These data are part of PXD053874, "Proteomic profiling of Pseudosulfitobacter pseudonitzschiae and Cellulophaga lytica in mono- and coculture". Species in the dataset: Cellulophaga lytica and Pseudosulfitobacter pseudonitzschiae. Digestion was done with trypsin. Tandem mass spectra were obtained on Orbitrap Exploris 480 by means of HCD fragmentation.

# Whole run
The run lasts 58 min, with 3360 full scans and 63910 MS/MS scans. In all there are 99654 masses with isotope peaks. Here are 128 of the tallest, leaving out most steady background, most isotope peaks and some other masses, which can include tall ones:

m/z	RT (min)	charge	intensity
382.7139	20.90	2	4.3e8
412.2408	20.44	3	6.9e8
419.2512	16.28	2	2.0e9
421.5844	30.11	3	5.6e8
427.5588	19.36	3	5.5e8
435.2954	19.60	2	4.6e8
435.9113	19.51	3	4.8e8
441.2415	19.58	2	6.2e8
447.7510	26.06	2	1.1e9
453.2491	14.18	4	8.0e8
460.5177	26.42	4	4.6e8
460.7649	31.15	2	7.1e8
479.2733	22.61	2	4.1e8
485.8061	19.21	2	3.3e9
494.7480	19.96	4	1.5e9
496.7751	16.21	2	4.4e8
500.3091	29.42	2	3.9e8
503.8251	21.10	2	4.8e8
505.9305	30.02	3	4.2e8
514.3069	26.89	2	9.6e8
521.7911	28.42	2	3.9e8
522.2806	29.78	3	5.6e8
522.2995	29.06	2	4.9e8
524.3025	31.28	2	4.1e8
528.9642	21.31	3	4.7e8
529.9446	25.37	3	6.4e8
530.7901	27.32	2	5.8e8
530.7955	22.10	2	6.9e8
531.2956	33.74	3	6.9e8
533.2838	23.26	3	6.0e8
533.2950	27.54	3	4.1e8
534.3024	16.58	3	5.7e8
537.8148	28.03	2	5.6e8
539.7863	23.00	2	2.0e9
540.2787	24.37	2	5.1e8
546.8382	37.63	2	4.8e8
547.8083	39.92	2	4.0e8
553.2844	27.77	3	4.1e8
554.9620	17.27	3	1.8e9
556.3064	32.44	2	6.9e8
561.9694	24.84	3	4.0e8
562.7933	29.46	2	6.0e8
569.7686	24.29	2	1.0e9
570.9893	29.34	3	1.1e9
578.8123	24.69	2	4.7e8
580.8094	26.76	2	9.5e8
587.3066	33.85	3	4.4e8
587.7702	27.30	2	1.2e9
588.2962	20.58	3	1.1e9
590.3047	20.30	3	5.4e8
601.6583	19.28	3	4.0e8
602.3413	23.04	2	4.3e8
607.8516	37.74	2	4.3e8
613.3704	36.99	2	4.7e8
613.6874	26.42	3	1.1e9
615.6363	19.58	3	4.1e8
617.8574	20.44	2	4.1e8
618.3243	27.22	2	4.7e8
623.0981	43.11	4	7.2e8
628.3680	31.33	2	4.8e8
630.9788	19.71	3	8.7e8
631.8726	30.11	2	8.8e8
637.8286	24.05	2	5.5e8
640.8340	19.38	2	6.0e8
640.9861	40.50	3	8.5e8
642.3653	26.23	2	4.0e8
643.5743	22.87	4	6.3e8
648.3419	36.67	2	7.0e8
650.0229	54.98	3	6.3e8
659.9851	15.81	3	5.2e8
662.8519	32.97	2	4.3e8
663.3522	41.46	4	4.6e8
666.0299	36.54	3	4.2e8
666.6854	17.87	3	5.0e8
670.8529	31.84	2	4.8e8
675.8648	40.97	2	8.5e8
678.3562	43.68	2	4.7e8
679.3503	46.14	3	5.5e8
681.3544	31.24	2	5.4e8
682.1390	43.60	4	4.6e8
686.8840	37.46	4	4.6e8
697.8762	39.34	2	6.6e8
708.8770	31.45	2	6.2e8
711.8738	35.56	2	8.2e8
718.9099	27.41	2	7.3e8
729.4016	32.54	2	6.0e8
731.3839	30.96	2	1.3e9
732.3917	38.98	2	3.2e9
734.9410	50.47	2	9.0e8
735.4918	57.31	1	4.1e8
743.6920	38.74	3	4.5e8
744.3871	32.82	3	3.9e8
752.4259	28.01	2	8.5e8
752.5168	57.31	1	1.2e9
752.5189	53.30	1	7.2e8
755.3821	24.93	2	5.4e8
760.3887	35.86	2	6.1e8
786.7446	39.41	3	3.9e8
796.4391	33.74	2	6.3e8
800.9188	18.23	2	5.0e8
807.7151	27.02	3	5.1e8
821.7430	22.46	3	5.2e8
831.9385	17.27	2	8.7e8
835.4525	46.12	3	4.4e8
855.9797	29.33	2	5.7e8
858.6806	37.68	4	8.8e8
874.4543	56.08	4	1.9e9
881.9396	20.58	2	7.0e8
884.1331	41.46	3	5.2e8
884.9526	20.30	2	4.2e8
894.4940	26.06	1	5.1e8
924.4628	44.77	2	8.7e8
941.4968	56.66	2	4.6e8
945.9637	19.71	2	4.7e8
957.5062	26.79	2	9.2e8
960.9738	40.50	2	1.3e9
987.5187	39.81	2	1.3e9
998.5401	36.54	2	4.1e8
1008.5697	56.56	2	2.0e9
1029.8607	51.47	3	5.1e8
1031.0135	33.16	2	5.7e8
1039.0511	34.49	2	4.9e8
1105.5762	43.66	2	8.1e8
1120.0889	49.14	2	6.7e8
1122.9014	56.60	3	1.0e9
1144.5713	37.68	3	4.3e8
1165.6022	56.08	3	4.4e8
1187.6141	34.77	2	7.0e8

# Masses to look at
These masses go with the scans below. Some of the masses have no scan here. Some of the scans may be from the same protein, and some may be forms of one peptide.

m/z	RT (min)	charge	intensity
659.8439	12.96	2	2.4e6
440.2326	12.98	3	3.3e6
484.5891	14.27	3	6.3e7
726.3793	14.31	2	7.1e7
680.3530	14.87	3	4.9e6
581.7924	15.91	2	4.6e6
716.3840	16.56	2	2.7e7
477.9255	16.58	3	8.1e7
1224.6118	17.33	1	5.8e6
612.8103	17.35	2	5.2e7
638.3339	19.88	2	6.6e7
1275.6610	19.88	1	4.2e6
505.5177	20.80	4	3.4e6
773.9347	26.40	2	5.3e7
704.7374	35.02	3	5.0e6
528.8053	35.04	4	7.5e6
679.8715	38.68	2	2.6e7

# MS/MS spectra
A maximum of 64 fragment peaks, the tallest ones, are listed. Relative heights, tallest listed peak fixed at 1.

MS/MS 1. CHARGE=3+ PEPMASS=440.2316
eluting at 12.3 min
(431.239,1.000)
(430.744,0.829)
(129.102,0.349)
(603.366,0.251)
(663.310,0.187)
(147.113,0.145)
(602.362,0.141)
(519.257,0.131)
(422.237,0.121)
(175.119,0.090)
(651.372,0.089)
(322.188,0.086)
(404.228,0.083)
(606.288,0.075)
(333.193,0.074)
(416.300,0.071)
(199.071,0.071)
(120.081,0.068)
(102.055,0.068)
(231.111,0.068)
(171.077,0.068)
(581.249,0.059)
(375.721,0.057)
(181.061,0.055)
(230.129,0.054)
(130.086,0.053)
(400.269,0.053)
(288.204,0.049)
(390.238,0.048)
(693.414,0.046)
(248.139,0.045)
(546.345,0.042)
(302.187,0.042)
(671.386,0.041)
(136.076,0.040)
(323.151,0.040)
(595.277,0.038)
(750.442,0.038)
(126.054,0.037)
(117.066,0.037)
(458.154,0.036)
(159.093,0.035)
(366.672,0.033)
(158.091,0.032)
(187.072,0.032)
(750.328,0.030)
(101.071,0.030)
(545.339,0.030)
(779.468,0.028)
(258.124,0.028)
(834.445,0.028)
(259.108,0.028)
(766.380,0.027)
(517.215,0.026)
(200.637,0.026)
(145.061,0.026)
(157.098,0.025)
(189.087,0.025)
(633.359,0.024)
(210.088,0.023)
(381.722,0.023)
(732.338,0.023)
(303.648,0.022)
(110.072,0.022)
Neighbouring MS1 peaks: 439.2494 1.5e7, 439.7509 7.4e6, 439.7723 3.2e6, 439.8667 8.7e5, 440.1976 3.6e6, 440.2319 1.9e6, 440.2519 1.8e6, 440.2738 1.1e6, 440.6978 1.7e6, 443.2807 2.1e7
Proposed sequence: LQNEYGVDPKR
Certainty: 30%
Competing matches: none
Fragment ions: 101.07 Imm-Q; 102.06 Imm-E; 136.08 Imm-Y; 158.09 y1-NH3; 175.12 y1; 200.64 y3^2; 400.27 y3; 671.39 y6; 834.45 y7

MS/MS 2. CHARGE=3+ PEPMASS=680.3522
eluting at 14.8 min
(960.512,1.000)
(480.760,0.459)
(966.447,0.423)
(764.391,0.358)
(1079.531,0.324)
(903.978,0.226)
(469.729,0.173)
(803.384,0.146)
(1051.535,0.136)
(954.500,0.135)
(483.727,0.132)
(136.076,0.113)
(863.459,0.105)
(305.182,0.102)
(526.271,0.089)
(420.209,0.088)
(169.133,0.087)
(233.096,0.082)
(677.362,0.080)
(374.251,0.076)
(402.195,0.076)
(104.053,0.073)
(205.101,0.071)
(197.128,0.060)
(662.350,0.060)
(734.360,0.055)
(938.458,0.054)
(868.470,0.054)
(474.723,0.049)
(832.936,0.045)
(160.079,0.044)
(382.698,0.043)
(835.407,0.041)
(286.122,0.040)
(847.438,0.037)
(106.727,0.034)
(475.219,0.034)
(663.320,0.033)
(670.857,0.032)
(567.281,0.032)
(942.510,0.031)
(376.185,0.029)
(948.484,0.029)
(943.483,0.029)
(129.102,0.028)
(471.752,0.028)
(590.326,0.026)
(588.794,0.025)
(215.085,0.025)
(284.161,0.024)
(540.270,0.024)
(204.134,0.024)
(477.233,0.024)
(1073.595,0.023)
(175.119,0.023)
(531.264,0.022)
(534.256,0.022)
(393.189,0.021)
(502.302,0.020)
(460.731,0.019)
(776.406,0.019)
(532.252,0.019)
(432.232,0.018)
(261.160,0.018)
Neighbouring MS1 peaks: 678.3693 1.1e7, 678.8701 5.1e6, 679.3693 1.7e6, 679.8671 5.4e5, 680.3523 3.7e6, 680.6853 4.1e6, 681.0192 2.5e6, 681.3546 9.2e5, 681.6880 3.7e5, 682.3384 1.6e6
Proposed sequence: MTAAGRSQYIPVSSTDKAR
Certainty: 99%
Competing matches: none
Fragment ions: 104.05 Imm-M; 136.08 Imm-Y; 169.13 internal PV-CO; 175.12 y1; 197.13 internal PV; 205.10 a2; 215.09 b2-H2O; 233.10 b2; 284.16 internal PVS; 286.12 b3-H2O; 374.25 y3; 382.70 y7^2; 393.19 b8-H2O^2; 402.20 b8^2; 432.23 y8^2; 471.75 y9-H2O^2; 474.72 b9-H2O^2; 475.22 b9-NH3^2; 480.76 y9^2; 483.73 b9^2; 531.26 b10-H2O^2; 540.27 b10^2; 588.79 b11^2; 590.33 y5; 677.36 y6; 764.39 y7; 803.38 b8; 832.94 y15^2; 863.46 y8; 903.98 y17^2; 938.46 a9; 942.51 y9-H2O; 943.48 y9-NH3; 954.50 y18^2; 960.51 y9; 966.45 b9; 1051.54 a10; 1073.60 y10; 1079.53 b10

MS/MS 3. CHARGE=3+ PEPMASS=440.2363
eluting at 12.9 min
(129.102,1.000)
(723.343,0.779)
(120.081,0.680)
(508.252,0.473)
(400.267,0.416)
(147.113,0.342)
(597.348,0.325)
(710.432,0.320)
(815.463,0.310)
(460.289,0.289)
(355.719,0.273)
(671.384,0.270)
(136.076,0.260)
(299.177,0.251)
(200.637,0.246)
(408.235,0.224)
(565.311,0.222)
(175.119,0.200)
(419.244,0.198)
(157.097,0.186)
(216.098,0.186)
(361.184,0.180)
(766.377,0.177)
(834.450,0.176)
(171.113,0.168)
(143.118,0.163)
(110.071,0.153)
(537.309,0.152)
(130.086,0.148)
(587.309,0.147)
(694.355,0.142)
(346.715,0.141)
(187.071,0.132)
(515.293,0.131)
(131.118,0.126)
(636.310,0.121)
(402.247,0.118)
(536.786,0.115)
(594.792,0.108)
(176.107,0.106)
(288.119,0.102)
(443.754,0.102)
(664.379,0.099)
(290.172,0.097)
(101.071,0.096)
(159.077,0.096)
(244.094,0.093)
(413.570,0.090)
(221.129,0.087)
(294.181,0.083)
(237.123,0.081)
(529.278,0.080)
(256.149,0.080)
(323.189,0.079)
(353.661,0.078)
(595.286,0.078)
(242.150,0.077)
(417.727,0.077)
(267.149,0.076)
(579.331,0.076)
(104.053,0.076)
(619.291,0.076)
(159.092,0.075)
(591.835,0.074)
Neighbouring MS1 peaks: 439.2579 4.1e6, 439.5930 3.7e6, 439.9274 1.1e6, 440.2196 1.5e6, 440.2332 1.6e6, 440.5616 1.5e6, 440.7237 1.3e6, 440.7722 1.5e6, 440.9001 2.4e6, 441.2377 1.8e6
Proposed sequence: LQNEYGVDPKR
Certainty: 90%
Competing matches: none
Fragment ions: 101.07 Imm-Q; 136.08 Imm-Y; 175.12 y1; 200.64 y3^2; 242.15 b2; 400.27 y3; 417.73 y7^2; 515.29 y4; 594.79 y10-NH3^2; 671.38 y6; 834.45 y7

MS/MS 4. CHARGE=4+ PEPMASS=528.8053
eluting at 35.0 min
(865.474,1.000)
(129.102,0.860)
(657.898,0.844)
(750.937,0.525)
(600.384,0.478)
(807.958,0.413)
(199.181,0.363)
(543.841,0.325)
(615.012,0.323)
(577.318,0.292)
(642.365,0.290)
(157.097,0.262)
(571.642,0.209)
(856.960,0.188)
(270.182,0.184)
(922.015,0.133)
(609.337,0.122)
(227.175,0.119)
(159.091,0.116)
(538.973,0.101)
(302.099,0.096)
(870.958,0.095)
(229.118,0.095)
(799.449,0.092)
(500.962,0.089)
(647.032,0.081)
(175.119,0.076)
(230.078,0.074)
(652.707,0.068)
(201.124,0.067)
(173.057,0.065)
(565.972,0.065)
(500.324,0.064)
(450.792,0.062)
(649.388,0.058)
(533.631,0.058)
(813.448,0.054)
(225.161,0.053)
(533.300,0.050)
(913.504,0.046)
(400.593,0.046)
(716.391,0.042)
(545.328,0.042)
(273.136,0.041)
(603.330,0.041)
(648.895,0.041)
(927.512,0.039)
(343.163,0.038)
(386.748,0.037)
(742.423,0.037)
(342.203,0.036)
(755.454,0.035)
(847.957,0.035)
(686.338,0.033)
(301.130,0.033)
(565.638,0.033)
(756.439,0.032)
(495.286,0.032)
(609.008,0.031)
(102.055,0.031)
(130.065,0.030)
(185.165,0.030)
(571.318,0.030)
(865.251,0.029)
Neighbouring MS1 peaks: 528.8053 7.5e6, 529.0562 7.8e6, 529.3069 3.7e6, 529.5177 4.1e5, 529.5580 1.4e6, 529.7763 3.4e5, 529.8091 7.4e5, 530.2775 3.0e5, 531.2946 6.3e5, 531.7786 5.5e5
Proposed sequence: GVLLDNWDLSVKRATAVVR
Certainty: 99%
Competing matches: none
Fragment ions: 129.10 a2; 157.10 b2; 159.09 Imm-W; 175.12 y1; 199.18 internal LL-CO; 201.12 internal LS; 227.18 internal LL; 229.12 internal LD; 230.08 internal DN; 270.18 b3; 273.14 internal NW-CO; 301.13 internal NW; 342.20 internal LLD; 343.16 internal LDN; 386.75 y7^2; 400.59 y11^3; 450.79 y8^2; 500.32 y9^2; 500.96 y13^3; 538.97 y14^3; 543.84 y10^2; 577.32 y15^3; 600.38 y11^2; 615.01 y16^3; 648.90 y12-H2O^2; 649.39 y12-NH3^2; 652.71 y17^3; 657.90 y12^2; 742.42 y13-NH3^2; 750.94 y13^2; 755.45 y7-NH3; 799.45 y14-NH3^2; 807.96 y14^2; 856.96 y15-NH3^2; 865.47 y15^2; 913.50 y16-NH3^2; 922.02 y16^2

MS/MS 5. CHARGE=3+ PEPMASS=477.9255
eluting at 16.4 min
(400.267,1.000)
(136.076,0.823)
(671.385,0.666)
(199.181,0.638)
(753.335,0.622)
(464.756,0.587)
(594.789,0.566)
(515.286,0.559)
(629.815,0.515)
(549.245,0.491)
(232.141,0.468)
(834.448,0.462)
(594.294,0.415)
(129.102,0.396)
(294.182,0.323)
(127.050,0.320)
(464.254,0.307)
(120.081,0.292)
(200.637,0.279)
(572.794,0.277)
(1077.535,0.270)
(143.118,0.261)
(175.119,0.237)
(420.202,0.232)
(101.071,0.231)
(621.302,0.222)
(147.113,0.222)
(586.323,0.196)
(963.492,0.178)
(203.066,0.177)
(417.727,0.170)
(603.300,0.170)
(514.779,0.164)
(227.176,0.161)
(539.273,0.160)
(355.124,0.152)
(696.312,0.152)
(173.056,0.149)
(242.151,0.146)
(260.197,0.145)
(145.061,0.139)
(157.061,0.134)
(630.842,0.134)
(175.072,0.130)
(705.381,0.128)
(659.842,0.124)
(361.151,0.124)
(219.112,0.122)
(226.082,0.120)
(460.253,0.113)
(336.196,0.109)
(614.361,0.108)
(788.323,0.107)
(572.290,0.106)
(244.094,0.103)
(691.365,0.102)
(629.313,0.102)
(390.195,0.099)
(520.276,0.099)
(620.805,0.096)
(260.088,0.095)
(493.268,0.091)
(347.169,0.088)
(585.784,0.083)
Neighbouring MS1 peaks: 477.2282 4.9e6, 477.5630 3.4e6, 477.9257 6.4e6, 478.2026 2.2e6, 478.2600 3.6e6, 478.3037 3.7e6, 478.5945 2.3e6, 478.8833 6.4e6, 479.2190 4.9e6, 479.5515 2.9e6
Relative to scan 3, the neutral mass is about 113.07 Da heavier. Recurring here: scan 3's y1, y3, y3^2, y6, y7 and y7^2.
Proposed sequence: ILQNEYGVDPKR
Certainty: 99%
Competing matches: none
Fragment ions: 101.07 Imm-Q; 136.08 Imm-Y; 175.12 y1; 199.18 a2; 200.64 y3^2; 226.08 internal NE-H2O; 227.18 b2; 242.15 internal LQ; 244.09 internal NE; 336.20 y6^2; 400.27 y3; 417.73 y7^2; 539.27 y9^2; 594.29 y10-H2O^2; 594.79 y10-NH3^2; 603.30 y10^2; 614.36 y5; 659.84 y11^2; 671.39 y6; 834.45 y7; 963.49 y8; 1077.54 y9
Probably mixed in: SDGFEMNR/2 at m/z 478.20, with 203.07 b2; 260.09 b3; 420.20 y3; 549.25 y4; 696.31 y5; 753.34 y6

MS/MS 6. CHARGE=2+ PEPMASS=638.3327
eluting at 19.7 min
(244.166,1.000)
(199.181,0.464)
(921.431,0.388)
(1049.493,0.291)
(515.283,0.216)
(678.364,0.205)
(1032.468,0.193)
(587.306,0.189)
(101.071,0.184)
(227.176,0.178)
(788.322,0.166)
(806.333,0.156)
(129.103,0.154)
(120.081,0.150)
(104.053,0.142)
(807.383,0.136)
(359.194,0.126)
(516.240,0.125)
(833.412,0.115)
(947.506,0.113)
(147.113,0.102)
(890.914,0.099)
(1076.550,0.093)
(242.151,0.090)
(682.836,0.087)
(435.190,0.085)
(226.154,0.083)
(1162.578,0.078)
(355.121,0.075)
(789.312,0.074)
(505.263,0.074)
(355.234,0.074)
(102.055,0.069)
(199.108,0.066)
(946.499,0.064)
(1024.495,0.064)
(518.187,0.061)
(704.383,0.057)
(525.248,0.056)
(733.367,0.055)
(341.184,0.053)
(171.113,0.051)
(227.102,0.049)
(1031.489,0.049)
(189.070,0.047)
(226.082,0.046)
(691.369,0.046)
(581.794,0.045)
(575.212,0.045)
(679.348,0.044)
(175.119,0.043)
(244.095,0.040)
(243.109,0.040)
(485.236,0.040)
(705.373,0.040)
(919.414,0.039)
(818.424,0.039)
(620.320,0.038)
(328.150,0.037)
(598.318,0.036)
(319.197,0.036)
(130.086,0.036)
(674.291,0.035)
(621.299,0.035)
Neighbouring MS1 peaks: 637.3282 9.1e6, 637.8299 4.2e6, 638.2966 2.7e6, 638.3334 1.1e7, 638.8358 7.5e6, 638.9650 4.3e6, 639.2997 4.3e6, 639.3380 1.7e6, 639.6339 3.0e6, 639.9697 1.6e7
Against scan 5, the neutral mass is about 156.10 Da lighter. Recurring here: scan 5's b2. Moved by the same mass, divided by the ion's charge: that scan's y3 to 244.17 (y2 here), y6 to 515.28 (y5 here), y8 to 807.38 (y7 here), y9 to 921.43 (y8 here), y10^2 to 525.25 (y9^2 here).
Proposed sequence: ILQNEYGVDPK
Certainty: 99%
Competing matches: none
Fragment ions: 101.07 Imm-Q; 102.06 Imm-E; 129.10 y1-H2O; 130.09 y1-NH3; 147.11 y1; 199.18 a2; 226.08 internal NE-H2O; 226.15 y2-H2O; 227.18 b2; 242.15 internal LQ; 243.11 internal QN; 244.10 internal NE; 244.17 y2; 341.18 y3-H2O; 355.23 b3; 359.19 y3; 435.19 internal YGVD; 485.24 internal LQNE; 515.28 y5; 516.24 y9-H2O^2; 525.25 y9^2; 581.79 y10^2; 598.32 b5; 807.38 y7; 921.43 y8; 1031.49 y9-H2O; 1032.47 y9-NH3; 1049.49 y9; 1162.58 y10

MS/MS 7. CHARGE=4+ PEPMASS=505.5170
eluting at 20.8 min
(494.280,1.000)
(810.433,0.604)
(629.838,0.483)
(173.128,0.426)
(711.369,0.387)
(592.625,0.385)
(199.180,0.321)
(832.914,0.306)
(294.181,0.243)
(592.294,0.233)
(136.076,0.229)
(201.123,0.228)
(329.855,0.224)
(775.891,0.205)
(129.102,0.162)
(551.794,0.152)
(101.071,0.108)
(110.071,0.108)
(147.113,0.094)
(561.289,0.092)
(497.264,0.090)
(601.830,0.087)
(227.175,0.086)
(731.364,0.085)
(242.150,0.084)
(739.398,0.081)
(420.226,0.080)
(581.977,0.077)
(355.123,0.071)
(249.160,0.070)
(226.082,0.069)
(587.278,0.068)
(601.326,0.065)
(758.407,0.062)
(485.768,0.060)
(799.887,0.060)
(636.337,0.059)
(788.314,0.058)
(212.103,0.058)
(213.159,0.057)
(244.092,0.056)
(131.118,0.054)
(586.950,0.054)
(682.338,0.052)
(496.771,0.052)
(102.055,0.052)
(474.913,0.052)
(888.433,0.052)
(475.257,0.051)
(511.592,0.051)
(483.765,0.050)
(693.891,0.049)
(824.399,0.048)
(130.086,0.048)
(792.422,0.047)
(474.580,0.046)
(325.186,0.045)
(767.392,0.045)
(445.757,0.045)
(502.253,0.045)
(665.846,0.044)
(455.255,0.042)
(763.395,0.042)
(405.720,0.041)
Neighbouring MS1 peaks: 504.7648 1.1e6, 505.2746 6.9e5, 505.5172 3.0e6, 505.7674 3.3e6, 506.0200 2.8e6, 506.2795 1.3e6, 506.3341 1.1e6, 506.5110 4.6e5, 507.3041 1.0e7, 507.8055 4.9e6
Relative to scan 5, the neutral mass is about 587.28 Da heavier. Recurring here: that scan's b2. Shifted by that mass, divided by the ion's charge: that scan's y3^2 to 494.28 (y9^2 here), y6^2 to 629.84 (y12^2 here), y7^2 to 711.37 (y13^2 here), y9^2 to 832.91 (y15^2 here).
Proposed sequence: ILQNEYGVDPKRMTAAGR
Certainty: 99%
Competing matches: none
Fragment ions: 101.07 Imm-Q; 102.06 Imm-E; 136.08 Imm-Y; 199.18 a2; 226.08 internal NE-H2O; 227.18 b2; 242.15 internal LQ; 244.09 internal NE; 329.86 y9^3; 420.23 y12^3; 445.76 y8^2; 474.58 y13^3; 474.91 y13^3+i; 485.77 y9-NH3^2; 494.28 y9^2; 551.79 y10^2; 601.33 y11^2; 601.83 y11^2+i; 629.84 y12^2; 711.37 y13^2; 775.89 y14^2; 824.40 y15-NH3^2; 832.91 y15^2; 888.43 y16-NH3^2

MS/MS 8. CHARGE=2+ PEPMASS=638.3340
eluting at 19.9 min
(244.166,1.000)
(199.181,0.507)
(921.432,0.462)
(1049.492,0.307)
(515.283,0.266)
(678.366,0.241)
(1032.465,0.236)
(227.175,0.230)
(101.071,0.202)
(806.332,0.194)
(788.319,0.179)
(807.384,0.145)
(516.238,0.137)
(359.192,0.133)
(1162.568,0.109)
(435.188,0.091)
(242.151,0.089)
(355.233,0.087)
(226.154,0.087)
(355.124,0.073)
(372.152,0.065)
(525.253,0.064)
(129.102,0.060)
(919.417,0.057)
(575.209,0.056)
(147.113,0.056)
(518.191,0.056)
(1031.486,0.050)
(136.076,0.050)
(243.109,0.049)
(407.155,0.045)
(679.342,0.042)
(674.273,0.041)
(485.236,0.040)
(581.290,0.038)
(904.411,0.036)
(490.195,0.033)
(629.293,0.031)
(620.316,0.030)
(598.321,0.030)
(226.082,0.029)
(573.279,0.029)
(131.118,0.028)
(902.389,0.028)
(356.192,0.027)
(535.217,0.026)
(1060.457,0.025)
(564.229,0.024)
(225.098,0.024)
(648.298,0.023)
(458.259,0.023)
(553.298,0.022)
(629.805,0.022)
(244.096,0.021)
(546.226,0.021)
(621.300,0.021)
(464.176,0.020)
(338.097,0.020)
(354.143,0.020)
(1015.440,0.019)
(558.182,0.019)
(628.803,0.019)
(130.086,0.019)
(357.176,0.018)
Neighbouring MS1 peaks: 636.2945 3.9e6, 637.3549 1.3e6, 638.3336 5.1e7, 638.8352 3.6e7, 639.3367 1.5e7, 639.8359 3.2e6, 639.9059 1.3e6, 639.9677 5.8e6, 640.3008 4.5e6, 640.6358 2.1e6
Same precursor as scan 6 and at about the same time. Recurring here: scan 6's y2, y3, y5, y7, y8, y9, y9^2 and y10.
Proposed sequence: ILQNEYGVDPK
Certainty: 99%
Competing matches: none
Fragment ions: 101.07 Imm-Q; 129.10 y1-H2O; 130.09 y1-NH3; 136.08 Imm-Y; 147.11 y1; 199.18 a2; 226.15 y2-H2O; 227.18 b2; 242.15 internal LQ; 243.11 internal QN; 244.17 y2; 354.14 internal QNE-H2O; 355.23 b3; 356.19 internal LQN; 359.19 y3; 372.15 internal QNE; 407.16 internal NEY; 435.19 internal YGVD; 458.26 y4; 464.18 internal NEYG; 485.24 internal LQNE; 515.28 y5; 516.24 y9-H2O^2; 525.25 y9^2; 535.22 internal QNEY; 573.28 y10-NH3^2; 581.29 b5-NH3; 598.32 b5; 807.38 y7; 904.41 y8-NH3; 921.43 y8; 1031.49 y9-H2O; 1032.47 y9-NH3; 1049.49 y9; 1162.57 y10

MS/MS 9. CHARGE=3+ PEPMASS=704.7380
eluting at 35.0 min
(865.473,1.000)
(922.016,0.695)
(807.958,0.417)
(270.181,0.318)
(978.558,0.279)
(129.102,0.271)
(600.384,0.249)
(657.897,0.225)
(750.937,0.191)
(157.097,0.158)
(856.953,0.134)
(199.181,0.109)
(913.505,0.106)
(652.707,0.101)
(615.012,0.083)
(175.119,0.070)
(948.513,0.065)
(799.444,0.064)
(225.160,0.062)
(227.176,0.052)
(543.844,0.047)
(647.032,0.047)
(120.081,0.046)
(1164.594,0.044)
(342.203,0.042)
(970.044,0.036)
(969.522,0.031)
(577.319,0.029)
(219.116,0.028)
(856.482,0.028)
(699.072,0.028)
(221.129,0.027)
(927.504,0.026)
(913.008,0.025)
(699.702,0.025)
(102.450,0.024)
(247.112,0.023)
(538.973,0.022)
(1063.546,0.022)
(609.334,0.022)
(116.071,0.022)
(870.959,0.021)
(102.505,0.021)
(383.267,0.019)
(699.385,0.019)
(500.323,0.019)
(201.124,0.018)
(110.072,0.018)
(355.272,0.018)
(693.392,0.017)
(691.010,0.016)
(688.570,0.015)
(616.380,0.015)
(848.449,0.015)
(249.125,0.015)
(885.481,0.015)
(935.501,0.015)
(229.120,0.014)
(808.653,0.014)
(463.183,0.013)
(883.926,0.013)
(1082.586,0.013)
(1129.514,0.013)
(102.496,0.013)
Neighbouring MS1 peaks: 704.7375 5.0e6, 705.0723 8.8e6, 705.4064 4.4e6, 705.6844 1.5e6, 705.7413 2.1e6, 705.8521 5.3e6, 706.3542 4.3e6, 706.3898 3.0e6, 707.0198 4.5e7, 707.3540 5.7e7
The same neutral mass as scan 4, in a different charge state and at about the same time. Recurring here: that scan's y11^2, y12^2, y13^2, y14^2, y15^2, y16^2, y16^3 and y17^3.
Proposed sequence: GVLLDNWDLSVKRATAVVR
Certainty: 99%
Competing matches: none
Fragment ions: 129.10 a2; 157.10 b2; 175.12 y1; 199.18 internal LL-CO; 201.12 internal LS; 227.18 internal LL; 229.12 internal LD; 270.18 b3; 342.20 internal LLD; 355.27 a4; 383.27 b4; 500.32 y9^2; 543.84 y10^2; 600.38 y11^2; 615.01 y16^3; 616.38 y6; 652.71 y17^3; 657.90 y12^2; 750.94 y13^2; 799.44 y14-NH3^2; 807.96 y14^2; 856.95 y15-NH3^2; 865.47 y15^2; 913.01 y16-H2O^2; 913.51 y16-NH3^2; 922.02 y16^2; 970.04 y17-NH3^2; 978.56 y17^2

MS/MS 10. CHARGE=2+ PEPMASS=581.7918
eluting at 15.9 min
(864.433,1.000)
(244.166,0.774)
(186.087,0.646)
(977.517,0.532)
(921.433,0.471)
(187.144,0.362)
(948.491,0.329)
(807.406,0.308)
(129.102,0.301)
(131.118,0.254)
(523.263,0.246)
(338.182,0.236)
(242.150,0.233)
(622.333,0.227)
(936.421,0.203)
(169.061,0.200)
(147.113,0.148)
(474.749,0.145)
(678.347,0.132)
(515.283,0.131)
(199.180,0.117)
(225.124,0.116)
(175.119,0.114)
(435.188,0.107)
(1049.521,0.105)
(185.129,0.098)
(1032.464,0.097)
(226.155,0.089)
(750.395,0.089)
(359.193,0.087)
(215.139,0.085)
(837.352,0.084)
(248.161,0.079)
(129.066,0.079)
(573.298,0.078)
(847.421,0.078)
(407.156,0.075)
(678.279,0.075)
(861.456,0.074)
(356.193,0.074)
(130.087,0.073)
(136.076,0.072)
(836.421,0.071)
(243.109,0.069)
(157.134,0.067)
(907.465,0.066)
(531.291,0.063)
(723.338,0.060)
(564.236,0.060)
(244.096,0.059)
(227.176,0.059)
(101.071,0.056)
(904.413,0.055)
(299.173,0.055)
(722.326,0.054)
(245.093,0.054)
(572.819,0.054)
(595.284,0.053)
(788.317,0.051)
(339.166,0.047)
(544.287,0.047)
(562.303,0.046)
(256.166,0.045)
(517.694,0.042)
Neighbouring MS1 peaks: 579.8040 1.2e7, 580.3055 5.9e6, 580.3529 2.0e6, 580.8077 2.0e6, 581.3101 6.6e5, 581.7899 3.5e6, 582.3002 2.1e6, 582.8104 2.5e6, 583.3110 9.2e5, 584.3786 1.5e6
Against scan 6, the neutral mass is about 113.08 Da lighter. Recurring here: scan 6's y1, y2, y3, y5 and y8. Moved by the same mass: that scan's b3 to 242.15 (b2 here).
Proposed sequence: LQNEYGVDPK
Certainty: 99%
Competing matches: none
Fragment ions: 101.07 Imm-Q; 129.10 y1-H2O; 130.09 y1-NH3; 136.08 Imm-Y; 147.11 y1; 225.12 b2-NH3; 226.16 y2-H2O; 242.15 b2; 244.17 y2; 338.18 b3-H2O; 339.17 b3-NH3; 356.19 b3; 359.19 y3; 407.16 internal NEY; 435.19 internal YGVD; 515.28 y5; 678.35 y6; 904.41 y8-NH3; 921.43 y8; 1032.46 y9-NH3

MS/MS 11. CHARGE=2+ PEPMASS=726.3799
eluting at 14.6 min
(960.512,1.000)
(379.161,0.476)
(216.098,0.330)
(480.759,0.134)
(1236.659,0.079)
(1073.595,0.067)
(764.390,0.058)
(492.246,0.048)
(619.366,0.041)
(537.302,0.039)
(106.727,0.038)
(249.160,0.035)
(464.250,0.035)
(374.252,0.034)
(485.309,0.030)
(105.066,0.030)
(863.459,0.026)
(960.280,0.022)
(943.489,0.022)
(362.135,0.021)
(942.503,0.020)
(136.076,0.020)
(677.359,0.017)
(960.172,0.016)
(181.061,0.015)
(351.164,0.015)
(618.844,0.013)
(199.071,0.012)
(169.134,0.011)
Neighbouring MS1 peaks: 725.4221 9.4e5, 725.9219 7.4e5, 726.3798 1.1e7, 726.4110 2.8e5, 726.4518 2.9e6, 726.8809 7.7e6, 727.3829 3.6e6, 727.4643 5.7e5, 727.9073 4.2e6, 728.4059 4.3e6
Against scan 2, the neutral mass is about 587.29 Da lighter. Recurring here: that scan's y3, y6, y7, y8, y9, y9^2 and y10. Shifted by that mass: that scan's b8 to 216.10 (b2 here), b9 to 379.16 (b3 here), b10 to 492.25 (b4 here).
Proposed sequence: SQYIPVSSTDKAR
Certainty: 99%
Competing matches: none
Fragment ions: 136.08 Imm-Y; 199.07 b2-NH3; 216.10 b2; 351.16 a3; 362.14 b3-NH3; 374.25 y3; 379.16 b3; 464.25 a4; 480.76 y9^2; 492.25 b4; 537.30 y10^2; 677.36 y6; 764.39 y7; 863.46 y8; 942.50 y9-H2O; 943.49 y9-NH3; 960.51 y9; 1073.60 y10; 1236.66 y11

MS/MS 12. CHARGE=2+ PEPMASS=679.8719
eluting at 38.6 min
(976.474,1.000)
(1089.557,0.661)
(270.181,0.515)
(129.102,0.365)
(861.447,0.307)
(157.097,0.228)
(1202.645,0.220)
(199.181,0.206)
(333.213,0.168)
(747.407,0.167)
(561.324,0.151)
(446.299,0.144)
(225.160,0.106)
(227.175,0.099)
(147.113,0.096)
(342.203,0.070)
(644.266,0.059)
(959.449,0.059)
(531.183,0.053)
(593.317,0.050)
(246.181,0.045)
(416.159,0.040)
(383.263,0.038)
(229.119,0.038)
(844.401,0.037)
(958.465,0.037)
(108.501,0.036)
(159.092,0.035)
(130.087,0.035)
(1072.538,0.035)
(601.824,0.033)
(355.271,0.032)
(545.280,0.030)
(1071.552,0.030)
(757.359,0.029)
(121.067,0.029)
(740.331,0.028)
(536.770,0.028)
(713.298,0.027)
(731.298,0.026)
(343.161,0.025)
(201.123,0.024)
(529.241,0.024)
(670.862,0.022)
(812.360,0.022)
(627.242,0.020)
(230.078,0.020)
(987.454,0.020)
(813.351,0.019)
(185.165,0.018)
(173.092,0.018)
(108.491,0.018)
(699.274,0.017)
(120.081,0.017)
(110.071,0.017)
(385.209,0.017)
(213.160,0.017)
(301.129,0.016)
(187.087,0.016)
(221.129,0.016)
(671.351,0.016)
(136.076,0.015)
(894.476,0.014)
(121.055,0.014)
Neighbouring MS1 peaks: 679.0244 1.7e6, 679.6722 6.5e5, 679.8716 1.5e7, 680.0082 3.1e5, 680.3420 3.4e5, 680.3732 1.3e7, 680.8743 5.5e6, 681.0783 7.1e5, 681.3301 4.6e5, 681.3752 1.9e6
Against scan 4, the neutral mass is about 753.46 Da lighter. The peaks in common include scan 4's b2 and b3. Moved by the same mass, divided by the ion's charge: that scan's y16^2 to 545.28 (y9^2 here).
Proposed sequence: GVLLDNWDLSVK
Certainty: 99%
Competing matches: none
Fragment ions: 129.10 a2; 130.09 y1-NH3; 147.11 y1; 157.10 b2; 159.09 Imm-W; 185.17 internal VL-CO; 199.18 internal LL-CO; 201.12 internal LS; 213.16 internal VL; 227.18 internal LL; 229.12 internal LD; 230.08 internal DN; 246.18 y2; 270.18 b3; 301.13 internal NW; 333.21 y3; 342.20 internal LLD; 343.16 internal LDN; 355.27 a4; 383.26 b4; 416.16 internal DNW; 446.30 y4; 529.24 internal LDNW; 531.18 internal DNWD; 536.77 y9-NH3^2; 545.28 y9^2; 561.32 y5; 593.32 y10-NH3^2; 601.82 y10^2; 670.86 precursor-H2O^2; 671.35 precursor-NH3^2; 747.41 y6; 861.45 y7; 958.47 y8-H2O; 959.45 y8-NH3; 976.47 y8; 1071.55 y9-H2O; 1072.54 y9-NH3; 1089.56 y9; 1202.65 y10

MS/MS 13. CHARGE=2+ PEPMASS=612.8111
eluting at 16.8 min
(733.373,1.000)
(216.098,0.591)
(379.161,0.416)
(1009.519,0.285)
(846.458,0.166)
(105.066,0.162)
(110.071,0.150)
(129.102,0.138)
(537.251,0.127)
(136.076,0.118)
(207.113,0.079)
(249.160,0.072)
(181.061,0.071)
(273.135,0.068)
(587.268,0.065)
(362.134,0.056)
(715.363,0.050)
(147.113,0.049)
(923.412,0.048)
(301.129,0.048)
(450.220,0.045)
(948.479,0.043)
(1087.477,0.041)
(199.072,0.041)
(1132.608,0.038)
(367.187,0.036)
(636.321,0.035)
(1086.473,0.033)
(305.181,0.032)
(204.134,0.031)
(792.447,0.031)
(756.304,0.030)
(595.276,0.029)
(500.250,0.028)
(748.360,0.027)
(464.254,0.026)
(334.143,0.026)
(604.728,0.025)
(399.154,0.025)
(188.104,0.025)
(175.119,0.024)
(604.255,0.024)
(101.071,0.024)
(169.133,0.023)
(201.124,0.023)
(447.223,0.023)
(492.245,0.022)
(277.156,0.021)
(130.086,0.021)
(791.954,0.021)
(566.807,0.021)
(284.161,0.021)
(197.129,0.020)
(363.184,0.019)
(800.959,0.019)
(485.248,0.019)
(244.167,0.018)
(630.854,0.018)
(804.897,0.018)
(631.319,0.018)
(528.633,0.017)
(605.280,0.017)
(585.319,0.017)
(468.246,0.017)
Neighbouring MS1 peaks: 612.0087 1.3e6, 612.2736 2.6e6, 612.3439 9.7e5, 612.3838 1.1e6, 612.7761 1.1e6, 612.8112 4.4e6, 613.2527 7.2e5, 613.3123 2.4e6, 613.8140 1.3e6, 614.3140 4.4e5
Relative to scan 11, the neutral mass is about 227.14 Da lighter. The peaks in common include that scan's b2, b3 and b4. Moved by the same mass: scan 11's y3 to 147.11 (y1 here), y6 to 450.22 (y4 here), y7 to 537.25 (y5 here), y8 to 636.32 (y6 here), y9 to 733.37 (y7 here).
Proposed sequence: SQYIPVSSTDK
Certainty: 99%
Competing matches: none
Fragment ions: 101.07 Imm-Q; 129.10 y1-H2O; 130.09 y1-NH3; 136.08 Imm-Y; 147.11 y1; 169.13 internal PV-CO; 188.10 a2; 197.13 internal PV; 199.07 b2-NH3; 216.10 b2; 249.16 internal YI-CO; 277.16 internal YI; 284.16 internal PVS; 362.13 b3-NH3; 363.18 y3; 367.19 y7^2; 379.16 b3; 450.22 y4; 464.25 a4; 492.25 b4; 537.25 y5; 587.27 internal PVSSTD; 636.32 y6; 715.36 y7-H2O; 733.37 y7; 846.46 y8; 1009.52 y9
Probably mixed in: HYYEYYTGK/2 at m/z 612.27, with 204.13 y2; 301.13 b2; 305.18 y3; 468.25 y4; 756.30 b5; 923.41 y7; 1086.47 y8

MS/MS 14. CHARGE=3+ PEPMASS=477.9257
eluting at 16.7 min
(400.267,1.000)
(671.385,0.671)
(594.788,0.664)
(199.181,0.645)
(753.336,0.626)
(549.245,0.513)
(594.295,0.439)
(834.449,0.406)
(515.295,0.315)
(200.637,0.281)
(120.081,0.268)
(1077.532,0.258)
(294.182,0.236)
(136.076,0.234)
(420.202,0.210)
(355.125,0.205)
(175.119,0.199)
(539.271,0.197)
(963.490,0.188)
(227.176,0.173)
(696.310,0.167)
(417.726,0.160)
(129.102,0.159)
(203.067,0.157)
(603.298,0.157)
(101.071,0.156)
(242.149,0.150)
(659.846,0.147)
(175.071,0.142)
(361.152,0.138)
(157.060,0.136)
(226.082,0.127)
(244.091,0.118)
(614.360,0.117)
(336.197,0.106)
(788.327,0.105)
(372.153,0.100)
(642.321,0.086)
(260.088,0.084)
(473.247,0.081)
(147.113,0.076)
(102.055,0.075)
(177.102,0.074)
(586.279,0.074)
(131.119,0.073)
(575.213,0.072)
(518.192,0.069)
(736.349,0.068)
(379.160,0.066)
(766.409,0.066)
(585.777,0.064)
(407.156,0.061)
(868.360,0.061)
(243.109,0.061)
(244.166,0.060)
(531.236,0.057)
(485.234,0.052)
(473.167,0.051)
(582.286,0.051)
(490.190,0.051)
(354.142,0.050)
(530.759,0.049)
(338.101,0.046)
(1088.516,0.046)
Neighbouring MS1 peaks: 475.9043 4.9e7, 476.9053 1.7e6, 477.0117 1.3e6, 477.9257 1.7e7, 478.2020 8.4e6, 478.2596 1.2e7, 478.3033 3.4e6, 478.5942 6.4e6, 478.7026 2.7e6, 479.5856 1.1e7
The same precursor as scan 5 and at about the same time. The peaks in common include scan 5's y6^2, y7, y7^2, y8, y9, y9^2, y10^2 and y11^2.
Proposed sequence: ILQNEYGVDPKR
Certainty: 99%
Competing matches: none
Fragment ions: 101.07 Imm-Q; 102.06 Imm-E; 136.08 Imm-Y; 175.12 y1; 199.18 a2; 200.64 y3^2; 226.08 internal NE-H2O; 227.18 b2; 242.15 internal LQ; 243.11 internal QN; 244.09 internal NE; 336.20 y6^2; 354.14 internal QNE-H2O; 372.15 internal QNE; 400.27 y3; 417.73 y7^2; 473.25 y8-H2O^2; 485.23 internal LQNE; 515.30 y4; 530.76 y9-NH3^2; 539.27 y9^2; 594.30 y10-H2O^2; 594.79 y10-NH3^2; 603.30 y10^2; 614.36 y5; 659.85 y11^2; 671.39 y6; 834.45 y7; 963.49 y8; 1077.53 y9
Probably mixed in: SDGFEMNR/2 at m/z 478.20, with 203.07 b2; 260.09 b3; 407.16 b4; 420.20 y3; 549.25 y4; 696.31 y5; 753.34 y6; 868.36 y7

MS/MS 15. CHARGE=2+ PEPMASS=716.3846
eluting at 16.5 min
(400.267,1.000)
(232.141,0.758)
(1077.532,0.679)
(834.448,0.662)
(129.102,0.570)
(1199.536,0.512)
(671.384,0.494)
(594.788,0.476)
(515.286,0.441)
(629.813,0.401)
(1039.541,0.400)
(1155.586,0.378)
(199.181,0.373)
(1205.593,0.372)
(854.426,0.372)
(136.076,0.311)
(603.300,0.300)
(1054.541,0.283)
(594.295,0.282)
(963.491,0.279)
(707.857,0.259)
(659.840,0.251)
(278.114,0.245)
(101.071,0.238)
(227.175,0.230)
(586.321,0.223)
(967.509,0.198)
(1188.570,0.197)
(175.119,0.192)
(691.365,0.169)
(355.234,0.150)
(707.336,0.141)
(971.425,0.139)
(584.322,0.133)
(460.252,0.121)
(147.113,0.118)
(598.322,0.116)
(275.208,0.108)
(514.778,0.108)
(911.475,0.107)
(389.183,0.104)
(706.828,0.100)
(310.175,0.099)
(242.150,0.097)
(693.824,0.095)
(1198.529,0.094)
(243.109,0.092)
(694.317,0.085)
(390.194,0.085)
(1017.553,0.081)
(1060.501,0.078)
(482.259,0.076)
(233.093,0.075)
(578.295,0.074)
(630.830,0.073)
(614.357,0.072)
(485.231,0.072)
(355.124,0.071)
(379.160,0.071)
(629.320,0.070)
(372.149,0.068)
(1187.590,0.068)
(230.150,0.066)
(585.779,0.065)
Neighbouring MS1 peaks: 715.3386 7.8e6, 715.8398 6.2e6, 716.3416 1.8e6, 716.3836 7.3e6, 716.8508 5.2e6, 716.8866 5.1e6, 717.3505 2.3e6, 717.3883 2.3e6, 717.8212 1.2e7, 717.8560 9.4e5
The same neutral mass as scan 5, at another charge and at about the same time. The peaks in common include scan 5's y3, y5, y6, y7, y8, y9, y10^2 and y11^2.
Proposed sequence: ILQNEYGVDPKR
Certainty: 99%
Competing matches: none
Fragment ions: 101.07 Imm-Q; 136.08 Imm-Y; 175.12 y1; 199.18 a2; 227.18 b2; 242.15 internal LQ; 243.11 internal QN; 355.23 b3; 372.15 internal QNE; 400.27 y3; 594.30 y10-H2O^2; 594.79 y10-NH3^2; 598.32 b5; 603.30 y10^2; 614.36 y5; 659.84 y11^2; 671.38 y6; 834.45 y7; 963.49 y8; 1060.50 y9-NH3; 1077.53 y9; 1187.59 y10-H2O; 1188.57 y10-NH3; 1205.59 y10
Probably mixed in: YNTSLYSDDVKK/2 at m/z 716.85, with 147.11 y1; 275.21 y2; 278.11 b2; 379.16 b3; 691.37 y6; 854.43 y7; 967.51 y8; 1054.54 y9; 1155.59 y10

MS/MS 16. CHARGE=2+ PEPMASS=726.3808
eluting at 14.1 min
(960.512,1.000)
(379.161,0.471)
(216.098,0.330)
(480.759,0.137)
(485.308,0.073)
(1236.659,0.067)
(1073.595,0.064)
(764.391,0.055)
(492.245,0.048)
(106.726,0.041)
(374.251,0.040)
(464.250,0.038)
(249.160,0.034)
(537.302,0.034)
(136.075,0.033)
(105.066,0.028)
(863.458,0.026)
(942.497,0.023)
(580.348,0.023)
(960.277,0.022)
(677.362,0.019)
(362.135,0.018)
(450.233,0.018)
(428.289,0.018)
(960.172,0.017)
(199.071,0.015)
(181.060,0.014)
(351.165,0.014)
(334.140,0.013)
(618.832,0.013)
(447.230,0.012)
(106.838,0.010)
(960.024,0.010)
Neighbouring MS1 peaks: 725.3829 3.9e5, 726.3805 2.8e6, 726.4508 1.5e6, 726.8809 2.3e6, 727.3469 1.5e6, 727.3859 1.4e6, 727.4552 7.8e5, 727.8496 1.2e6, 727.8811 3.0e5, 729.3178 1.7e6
Same precursor as scan 11. Shared peaks include scan 11's y6, y7, y8, y9, y9^2, y10, y10^2 and y11.
Proposed sequence: SQYIPVSSTDKAR
Certainty: 99%
Competing matches: none
Fragment ions: 136.08 Imm-Y; 199.07 b2-NH3; 216.10 b2; 351.17 a3; 362.14 b3-NH3; 374.25 y3; 379.16 b3; 464.25 a4; 480.76 y9^2; 492.25 b4; 537.30 y10^2; 618.83 y11^2; 677.36 y6; 764.39 y7; 863.46 y8; 942.50 y9-H2O; 960.51 y9; 1073.60 y10; 1236.66 y11

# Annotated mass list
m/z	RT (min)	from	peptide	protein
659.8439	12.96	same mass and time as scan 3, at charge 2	LQNEYGVDPKR	OmpA/MotB domain protein (F0RB14)
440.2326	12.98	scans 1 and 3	LQNEYGVDPKR	OmpA/MotB domain protein (F0RB14)
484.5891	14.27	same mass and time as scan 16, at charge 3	SQYIPVSSTDKAR	OmpA/MotB domain protein (F0RB14)
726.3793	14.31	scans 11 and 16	SQYIPVSSTDKAR	OmpA/MotB domain protein (F0RB14)
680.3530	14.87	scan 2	MTAAGRSQYIPVSSTDKAR	OmpA/MotB domain protein (F0RB14)
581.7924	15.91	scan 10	LQNEYGVDPK	OmpA/MotB domain protein (F0RB14)
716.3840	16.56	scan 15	ILQNEYGVDPKR	OmpA/MotB domain protein (F0RB14)
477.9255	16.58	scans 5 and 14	ILQNEYGVDPKR	OmpA/MotB domain protein (F0RB14)
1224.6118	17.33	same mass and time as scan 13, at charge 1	SQYIPVSSTDK	OmpA/MotB domain protein (F0RB14)
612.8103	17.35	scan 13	SQYIPVSSTDK	OmpA/MotB domain protein (F0RB14)
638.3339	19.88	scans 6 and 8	ILQNEYGVDPK	OmpA/MotB domain protein (F0RB14)
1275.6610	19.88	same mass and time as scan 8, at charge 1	ILQNEYGVDPK	OmpA/MotB domain protein (F0RB14)
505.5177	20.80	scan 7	ILQNEYGVDPKRMTAAGR	OmpA/MotB domain protein (F0RB14)
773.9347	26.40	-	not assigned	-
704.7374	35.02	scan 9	GVLLDNWDLSVKRATAVVR	OmpA/MotB domain protein (F0RB14)
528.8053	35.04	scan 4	GVLLDNWDLSVKRATAVVR	OmpA/MotB domain protein (F0RB14)
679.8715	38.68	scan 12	GVLLDNWDLSVK	OmpA/MotB domain protein (F0RB14)

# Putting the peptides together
- Scans 2, 3, 4, 5, 6, 7, 8, 9, 10, 11, 12, 13, 14, 15 and 16: 10 peptides of OmpA/MotB domain protein (Celly_2774, F0RB14). These scans cover residues 206-255 of its 285 residues. Scan 1 may belong here too.